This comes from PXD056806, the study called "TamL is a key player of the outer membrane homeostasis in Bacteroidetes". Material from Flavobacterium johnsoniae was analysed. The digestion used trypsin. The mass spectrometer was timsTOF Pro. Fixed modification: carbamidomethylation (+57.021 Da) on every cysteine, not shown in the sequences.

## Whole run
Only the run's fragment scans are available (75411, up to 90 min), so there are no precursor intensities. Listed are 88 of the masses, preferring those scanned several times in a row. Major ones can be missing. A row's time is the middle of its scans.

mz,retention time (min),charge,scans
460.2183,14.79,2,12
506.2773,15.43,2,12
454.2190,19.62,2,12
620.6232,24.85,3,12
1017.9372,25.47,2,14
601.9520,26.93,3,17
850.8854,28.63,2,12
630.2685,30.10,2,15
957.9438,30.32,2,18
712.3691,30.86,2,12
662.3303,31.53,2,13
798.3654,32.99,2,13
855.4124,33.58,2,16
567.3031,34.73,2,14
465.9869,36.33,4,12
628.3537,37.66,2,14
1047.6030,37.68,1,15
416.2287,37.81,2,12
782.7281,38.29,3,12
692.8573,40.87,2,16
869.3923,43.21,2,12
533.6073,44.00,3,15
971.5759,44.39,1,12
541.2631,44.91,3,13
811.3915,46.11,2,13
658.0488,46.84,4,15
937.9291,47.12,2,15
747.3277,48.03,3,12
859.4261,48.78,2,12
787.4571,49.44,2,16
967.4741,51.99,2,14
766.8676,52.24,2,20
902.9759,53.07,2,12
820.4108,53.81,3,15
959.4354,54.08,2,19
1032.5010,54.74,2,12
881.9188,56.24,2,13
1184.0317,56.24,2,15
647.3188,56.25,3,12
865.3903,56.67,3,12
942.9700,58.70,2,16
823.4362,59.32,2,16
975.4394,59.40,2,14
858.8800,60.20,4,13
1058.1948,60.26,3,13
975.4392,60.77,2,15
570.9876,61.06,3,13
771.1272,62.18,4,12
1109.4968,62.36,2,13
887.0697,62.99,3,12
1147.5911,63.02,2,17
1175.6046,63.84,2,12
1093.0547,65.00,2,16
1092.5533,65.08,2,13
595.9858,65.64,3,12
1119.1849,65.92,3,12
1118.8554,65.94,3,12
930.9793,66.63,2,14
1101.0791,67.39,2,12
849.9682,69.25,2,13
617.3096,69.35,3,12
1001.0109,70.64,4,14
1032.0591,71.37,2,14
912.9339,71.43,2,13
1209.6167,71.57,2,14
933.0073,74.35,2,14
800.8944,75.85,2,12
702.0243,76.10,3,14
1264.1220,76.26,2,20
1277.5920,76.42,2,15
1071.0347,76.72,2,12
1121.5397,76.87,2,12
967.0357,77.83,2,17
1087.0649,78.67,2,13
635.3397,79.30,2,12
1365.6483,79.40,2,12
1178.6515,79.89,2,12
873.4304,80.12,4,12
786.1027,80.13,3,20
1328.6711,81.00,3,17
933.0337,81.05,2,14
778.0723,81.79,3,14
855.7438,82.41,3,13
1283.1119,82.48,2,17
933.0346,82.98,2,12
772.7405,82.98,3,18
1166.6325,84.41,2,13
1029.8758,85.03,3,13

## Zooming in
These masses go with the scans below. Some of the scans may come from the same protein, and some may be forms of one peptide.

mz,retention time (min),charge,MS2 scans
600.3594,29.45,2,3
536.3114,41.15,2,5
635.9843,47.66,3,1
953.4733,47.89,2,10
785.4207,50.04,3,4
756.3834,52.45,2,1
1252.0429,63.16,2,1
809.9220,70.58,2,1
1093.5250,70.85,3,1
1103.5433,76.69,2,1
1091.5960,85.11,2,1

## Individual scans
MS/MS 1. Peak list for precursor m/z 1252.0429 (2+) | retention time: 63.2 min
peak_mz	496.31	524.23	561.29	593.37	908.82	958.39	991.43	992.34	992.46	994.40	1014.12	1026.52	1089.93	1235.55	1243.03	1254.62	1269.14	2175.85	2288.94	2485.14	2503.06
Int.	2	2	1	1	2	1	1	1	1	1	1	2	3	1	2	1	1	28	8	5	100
Candidates, best first:
#1 TLIPAPSTEDNTCACSECAFMK: 60%
Ions assigned: 2175.85 y19, 2288.94 y20, 496.31 b5, 593.37 b6, 1243.03 parent-H2O^2, 2503.06 parent

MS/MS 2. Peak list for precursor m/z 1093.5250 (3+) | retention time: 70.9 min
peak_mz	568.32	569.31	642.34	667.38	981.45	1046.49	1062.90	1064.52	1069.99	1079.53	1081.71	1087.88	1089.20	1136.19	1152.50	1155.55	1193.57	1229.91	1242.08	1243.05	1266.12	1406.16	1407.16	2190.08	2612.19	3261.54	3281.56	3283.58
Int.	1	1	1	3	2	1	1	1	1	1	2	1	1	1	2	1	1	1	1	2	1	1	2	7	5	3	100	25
Candidates, best first:
#1 GPVSQVVEEDNSVYNTAGIEVKPDFPGGMDK: 60%
Ions assigned: 1242.08 y23^2, 2612.19 y24, 568.32 b6, 667.38 b7, 1406.16 b27-H2O^2

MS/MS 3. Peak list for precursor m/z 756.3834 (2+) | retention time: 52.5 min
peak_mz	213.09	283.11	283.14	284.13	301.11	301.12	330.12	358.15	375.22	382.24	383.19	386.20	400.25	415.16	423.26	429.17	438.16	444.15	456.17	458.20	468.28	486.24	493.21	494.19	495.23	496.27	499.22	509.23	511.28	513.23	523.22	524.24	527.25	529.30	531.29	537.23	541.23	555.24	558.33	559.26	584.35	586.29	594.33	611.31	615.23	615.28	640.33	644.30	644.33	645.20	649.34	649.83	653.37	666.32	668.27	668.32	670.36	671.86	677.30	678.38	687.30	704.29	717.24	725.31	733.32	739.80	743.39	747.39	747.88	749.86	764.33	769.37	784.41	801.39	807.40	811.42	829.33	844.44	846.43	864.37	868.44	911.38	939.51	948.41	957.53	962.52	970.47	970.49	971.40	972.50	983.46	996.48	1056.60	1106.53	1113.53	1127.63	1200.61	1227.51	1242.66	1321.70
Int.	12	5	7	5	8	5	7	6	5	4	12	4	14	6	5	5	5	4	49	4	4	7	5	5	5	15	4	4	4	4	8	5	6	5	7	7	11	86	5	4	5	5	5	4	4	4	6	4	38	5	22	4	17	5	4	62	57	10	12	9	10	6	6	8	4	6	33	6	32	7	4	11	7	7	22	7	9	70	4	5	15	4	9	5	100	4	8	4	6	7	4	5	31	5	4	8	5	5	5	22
Candidates, best first:
#1 GDPDAVLTVDEPVGK: 99%
Ions assigned: 400.25 y4, 529.30 y5, 644.33 y6, 743.39 y7, 844.44 y8, 957.53 y9, 1056.60 y10, 1127.63 y11, 1242.66 y12, 670.36 y13^2, 456.17 b5, 555.24 b6, 668.32 b7, 769.37 b8, 868.44 b9, 983.46 b10, 382.24 y4-H2O, 511.28 y5-H2O, 939.51 y9-H2O, 1321.70 y13-H2O, 438.16 b5-H2O, 537.23 b6-H2O, 640.33 a7, 747.39 parent-H2O^2, 213.09 internal DP, 383.19 internal PDAV, 496.27 internal PDAVL

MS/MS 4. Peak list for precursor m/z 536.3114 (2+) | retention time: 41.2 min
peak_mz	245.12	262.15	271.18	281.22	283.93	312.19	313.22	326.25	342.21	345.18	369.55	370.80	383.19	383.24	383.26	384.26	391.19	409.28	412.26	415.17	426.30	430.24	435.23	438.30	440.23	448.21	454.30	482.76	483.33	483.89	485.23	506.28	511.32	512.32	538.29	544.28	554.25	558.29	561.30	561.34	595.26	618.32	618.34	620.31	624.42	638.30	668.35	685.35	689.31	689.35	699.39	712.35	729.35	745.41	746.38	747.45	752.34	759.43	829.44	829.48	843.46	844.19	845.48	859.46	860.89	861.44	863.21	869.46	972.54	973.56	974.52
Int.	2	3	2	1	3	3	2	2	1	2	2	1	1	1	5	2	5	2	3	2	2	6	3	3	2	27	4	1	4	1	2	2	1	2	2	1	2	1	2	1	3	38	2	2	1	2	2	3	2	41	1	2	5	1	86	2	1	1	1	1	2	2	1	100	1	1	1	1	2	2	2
Candidates, best first:
#1 VIIGAGIGESR: 99%
Ions assigned: 262.15 y2, 391.19 y3, 448.21 y4, 561.30 y5, 618.32 y6, 689.35 y7, 345.18 y7^2, 746.38 y8, 859.46 y9, 430.24 y9^2, 972.54 y10, 326.25 b3, 383.26 b4, 454.30 b5, 511.32 b6, 624.42 b7, 245.12 y2-NH3, 544.28 y5-NH3, 729.35 y8-NH3, 426.30 a5, 483.33 a6

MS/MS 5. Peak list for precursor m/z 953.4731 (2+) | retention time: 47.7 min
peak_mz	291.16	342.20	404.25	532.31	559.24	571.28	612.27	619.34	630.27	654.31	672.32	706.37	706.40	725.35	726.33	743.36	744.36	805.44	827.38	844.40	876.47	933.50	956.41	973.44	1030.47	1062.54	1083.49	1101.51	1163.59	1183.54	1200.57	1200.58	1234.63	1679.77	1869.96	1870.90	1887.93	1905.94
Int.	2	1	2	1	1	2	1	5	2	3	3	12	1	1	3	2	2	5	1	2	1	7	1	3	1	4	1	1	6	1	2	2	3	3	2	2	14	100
Candidates, best first:
#1 ILDDNTATEGAVSSQLSGK: 99%
Ions assigned: 291.16 y3, 404.25 y4, 532.31 y5, 619.34 y6, 706.37 y7, 805.44 y8, 876.47 y9, 933.50 y10, 1062.54 y11, 1163.59 y12, 1234.63 y13, 1679.77 y17, 342.20 b3, 571.28 b5, 672.32 b6, 743.36 b7, 844.40 b8, 973.44 b9, 1030.47 b10, 1101.51 b11, 1200.57 b12, 654.31 b6-H2O, 725.35 b7-H2O, 726.33 b7-NH3, 827.38 b8-NH3, 956.41 b9-NH3, 1083.49 b11-H2O, 1183.54 b12-NH3, 1905.94 parent

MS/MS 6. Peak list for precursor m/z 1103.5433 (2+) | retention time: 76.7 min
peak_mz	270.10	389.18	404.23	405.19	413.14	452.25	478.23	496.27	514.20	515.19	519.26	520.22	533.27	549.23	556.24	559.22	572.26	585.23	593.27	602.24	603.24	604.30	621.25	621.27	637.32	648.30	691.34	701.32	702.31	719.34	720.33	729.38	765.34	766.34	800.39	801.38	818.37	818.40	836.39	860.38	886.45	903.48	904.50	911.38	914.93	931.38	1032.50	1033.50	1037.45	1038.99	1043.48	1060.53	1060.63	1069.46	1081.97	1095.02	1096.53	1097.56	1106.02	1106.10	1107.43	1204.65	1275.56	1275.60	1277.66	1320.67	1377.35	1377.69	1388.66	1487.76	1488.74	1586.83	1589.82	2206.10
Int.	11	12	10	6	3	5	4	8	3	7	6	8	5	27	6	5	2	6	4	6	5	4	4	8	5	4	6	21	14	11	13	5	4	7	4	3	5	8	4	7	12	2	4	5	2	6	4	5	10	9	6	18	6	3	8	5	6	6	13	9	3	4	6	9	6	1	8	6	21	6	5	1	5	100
Candidates, best first:
#1 TADNFAVVLENPVAESAAEMK: 99%
Ions assigned: 478.23 y4, 765.34 y7, 836.39 y8, 1032.50 y10, 1275.60 y12, 1388.66 y13, 1487.76 y14, 1586.83 y15, 549.23 b5, 719.34 b7, 818.40 b8, 1060.53 b10, 389.18 y3-H2O, 818.37 y8-H2O, 270.10 b3-H2O, 603.24 b6-NH3, 701.32 b7-H2O, 702.31 b7-NH3, 800.39 b8-H2O, 801.38 b8-NH3, 691.34 a7, 1095.02 parent-NH3^2

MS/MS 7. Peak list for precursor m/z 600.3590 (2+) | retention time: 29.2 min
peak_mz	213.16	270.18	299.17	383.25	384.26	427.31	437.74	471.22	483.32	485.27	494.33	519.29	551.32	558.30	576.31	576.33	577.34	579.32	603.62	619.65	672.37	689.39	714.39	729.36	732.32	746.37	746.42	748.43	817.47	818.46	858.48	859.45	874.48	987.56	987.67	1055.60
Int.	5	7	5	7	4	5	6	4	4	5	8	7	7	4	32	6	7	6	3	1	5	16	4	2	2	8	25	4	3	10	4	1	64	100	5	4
Against scan 4, the neutral mass is about 128.10 Da heavier. Moved by the same mass: scan 4's y3 to 519.29 (y4 here), y4 to 576.31 (y5 here), y5 to 689.39 (y6 here), y6 to 746.42 (y7 here), y8 to 874.48 (y9 here).
Candidates, best first:
#1 VIIGAGIGESRK: 99%
Ions assigned: 519.29 y4, 576.31 y5, 689.39 y6, 746.42 y7, 817.47 y8, 874.48 y9, 437.74 y9^2, 987.56 y10, 213.16 b2, 558.30 y5-H2O, 672.37 y6-NH3, 485.27 y10-H2O^2

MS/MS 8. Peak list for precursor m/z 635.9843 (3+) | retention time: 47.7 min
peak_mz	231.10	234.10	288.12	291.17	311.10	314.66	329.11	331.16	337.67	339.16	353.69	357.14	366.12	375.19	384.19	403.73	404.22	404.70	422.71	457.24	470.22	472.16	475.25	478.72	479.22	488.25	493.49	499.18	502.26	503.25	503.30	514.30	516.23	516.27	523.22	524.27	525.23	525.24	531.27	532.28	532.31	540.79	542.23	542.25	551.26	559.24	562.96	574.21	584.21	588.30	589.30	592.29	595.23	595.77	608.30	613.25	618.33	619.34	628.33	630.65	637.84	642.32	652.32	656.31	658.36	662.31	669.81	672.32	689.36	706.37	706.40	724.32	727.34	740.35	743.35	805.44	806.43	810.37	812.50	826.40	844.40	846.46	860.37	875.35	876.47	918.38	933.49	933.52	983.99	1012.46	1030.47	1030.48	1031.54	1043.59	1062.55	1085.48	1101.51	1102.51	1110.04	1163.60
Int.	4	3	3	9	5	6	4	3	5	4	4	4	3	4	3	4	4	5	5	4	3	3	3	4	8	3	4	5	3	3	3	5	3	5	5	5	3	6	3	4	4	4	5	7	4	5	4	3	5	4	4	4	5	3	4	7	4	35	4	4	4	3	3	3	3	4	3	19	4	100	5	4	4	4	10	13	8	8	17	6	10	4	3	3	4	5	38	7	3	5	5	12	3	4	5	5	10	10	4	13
Same neutral mass as scan 5, in a different charge state and at about the same time. The peaks in common include that scan's y5, y6, y7, y8, y9, y10, y11 and y12.
Candidates, best first:
#1 ILDDNTATEGAVSSQLSGK: 99%
Ions assigned: 291.17 y3, 532.31 y5, 619.34 y6, 706.37 y7, 353.69 y7^2, 805.44 y8, 876.47 y9, 933.49 y10, 1062.55 y11, 1163.60 y12, 672.32 b6, 743.35 b7, 844.40 b8, 1030.47 b10, 1101.51 b11, 514.30 y5-H2O, 689.36 y7-NH3, 826.40 b8-H2O, 1012.46 b10-H2O, 1102.51 b11 13C

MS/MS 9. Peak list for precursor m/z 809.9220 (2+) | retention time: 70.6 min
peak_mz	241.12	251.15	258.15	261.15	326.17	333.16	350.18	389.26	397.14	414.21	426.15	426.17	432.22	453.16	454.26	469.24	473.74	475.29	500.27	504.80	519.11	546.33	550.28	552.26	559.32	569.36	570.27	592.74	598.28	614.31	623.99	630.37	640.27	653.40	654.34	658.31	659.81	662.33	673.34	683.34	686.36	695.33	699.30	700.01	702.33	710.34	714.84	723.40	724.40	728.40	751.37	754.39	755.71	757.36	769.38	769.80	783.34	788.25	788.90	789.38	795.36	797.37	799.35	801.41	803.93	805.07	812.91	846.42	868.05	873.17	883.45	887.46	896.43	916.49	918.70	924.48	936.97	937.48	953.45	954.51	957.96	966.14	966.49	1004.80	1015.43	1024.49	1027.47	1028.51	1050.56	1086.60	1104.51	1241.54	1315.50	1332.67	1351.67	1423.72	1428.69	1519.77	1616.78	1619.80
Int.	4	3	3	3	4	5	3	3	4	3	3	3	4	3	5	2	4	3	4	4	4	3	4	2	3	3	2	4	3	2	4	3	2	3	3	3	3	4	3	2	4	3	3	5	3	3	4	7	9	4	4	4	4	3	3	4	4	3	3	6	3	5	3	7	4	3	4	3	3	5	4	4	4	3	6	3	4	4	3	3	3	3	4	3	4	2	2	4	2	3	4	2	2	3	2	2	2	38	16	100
Candidates, best first:
#1 VPEENLDVFTSLQK: 90%
Ions assigned: 475.29 y4, 723.40 y6, 937.48 y8, 1519.77 y13, 326.17 b3, 797.37 b7, 896.43 b8, 258.15 y2-NH3, 751.37 y13-H2O^2, 801.41 parent-NH3^2

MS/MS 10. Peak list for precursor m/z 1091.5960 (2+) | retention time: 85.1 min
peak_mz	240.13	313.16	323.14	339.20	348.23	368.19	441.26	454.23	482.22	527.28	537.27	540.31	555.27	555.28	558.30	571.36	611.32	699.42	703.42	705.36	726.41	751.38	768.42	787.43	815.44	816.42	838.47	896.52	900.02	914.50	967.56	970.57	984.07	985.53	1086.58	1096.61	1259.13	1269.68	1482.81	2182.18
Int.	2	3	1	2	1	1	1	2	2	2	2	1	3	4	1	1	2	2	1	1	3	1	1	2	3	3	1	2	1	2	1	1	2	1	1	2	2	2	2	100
Candidates, best first:
#1 TDPAAVFIVATEAGILHELSK: 90%
Ions assigned: 726.41 y6, 896.52 y8, 967.56 y9, 1096.61 y10, 555.28 b6, 815.44 b8, 914.50 b9, 985.53 b10, 1086.58 b11, 537.27 b6-H2O, 787.43 a8, 2182.18 parent

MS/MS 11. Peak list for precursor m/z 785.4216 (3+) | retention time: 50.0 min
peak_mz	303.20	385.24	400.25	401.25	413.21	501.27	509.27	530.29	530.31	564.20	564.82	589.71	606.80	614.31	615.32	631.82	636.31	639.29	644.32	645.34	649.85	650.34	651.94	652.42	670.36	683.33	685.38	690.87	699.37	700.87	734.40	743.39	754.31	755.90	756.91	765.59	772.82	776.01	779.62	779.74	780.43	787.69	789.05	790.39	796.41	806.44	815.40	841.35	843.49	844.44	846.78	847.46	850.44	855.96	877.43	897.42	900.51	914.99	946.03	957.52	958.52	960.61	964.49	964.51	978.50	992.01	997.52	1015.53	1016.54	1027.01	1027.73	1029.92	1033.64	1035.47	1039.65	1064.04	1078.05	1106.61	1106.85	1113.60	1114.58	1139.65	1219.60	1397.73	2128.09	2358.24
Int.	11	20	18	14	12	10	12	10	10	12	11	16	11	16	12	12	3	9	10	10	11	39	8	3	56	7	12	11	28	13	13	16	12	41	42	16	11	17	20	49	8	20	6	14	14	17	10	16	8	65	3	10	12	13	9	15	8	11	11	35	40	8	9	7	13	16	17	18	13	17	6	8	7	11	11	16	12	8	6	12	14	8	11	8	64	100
Compared with scan 3, this peptide measures about 842.49 Da heavier. The peaks in common include that scan's y4, y6, y7, y8, y9 and y13^2. Moved by the same mass: scan 3's b6 to 1397.73 (b14 here).
Candidates, best first:
#1 KVGSETIKGDPDAVLTVDEPVGK: 99%
Ions assigned: 303.20 y3, 400.25 y4, 644.32 y6, 743.39 y7, 844.44 y8, 957.52 y9, 670.36 y13^2, 992.01 y19^2, 1064.04 y21^2, 1113.60 y22^2, 501.27 b5, 843.49 b8, 900.51 b9, 1015.53 b10, 614.31 b12^2, 1397.73 b14, 699.37 b14^2, 755.90 b15^2, 806.44 b16^2, 855.96 b17^2, 1027.01 y20-NH3^2, 997.52 b10-H2O, 690.87 b14-NH3^2, 847.46 b17-NH3^2, 779.74 parent-NH3^3, 958.52 y9 13C

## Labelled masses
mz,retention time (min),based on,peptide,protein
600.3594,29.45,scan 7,VIIGAGIGESRK,Long-chain fatty acid transport protein (A5FK27)
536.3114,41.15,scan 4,VIIGAGIGESR,Long-chain fatty acid transport protein (A5FK27)
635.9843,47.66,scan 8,ILDDNTATEGAVSSQLSGK,Long-chain fatty acid transport protein (A5FK27)
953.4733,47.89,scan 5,ILDDNTATEGAVSSQLSGK,Long-chain fatty acid transport protein (A5FK27)
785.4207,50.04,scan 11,KVGSETIKGDPDAVLTVDEPVGK,Outer membrane transport energization protein TonB (A0A1M5T6L6)
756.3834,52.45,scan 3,GDPDAVLTVDEPVGK,Outer membrane transport energization protein TonB (A0A1M5T6L6)
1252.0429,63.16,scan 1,TLIPAPSTEDNTCACSECAFMK (uncertain),"nadA, if the peptide is right"
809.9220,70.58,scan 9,VPEENLDVFTSLQK,Phosphatidylglycerol lysyltransferase (A0A1M5N2N8)
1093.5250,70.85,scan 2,GPVSQVVEEDNSVYNTAGIEVKPDFPGGMDK (uncertain),"Outer membrane transport energization protein TonB (A0A1M5T6L6), if the peptide is right"
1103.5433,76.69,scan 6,TADNFAVVLENPVAESAAEMK,Phosphatidylglycerol lysyltransferase (A0A1M5N2N8)
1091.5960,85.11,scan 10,TDPAAVFIVATEAGILHELSK,nadA

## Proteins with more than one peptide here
- Scans 3 and 11: 2 peptides of Outer membrane transport energization protein TonB (SAMN05444388_11110, A0A1M5T6L6). These scans cover residues 130-152 of its 267 residues. Scan 2 may belong here too.
- Scans 4, 5, 7 and 8: 3 peptides of Long-chain fatty acid transport protein (Fjoh_1412, A5FK27). These scans cover residues 127-145 and 264-275 of its 409 residues.
- Scans 6 and 9: 2 peptides of Phosphatidylglycerol lysyltransferase (SAMN05444388_104400, A0A1M5N2N8). These scans cover residues 598-618 and 640-653 of its 875 residues.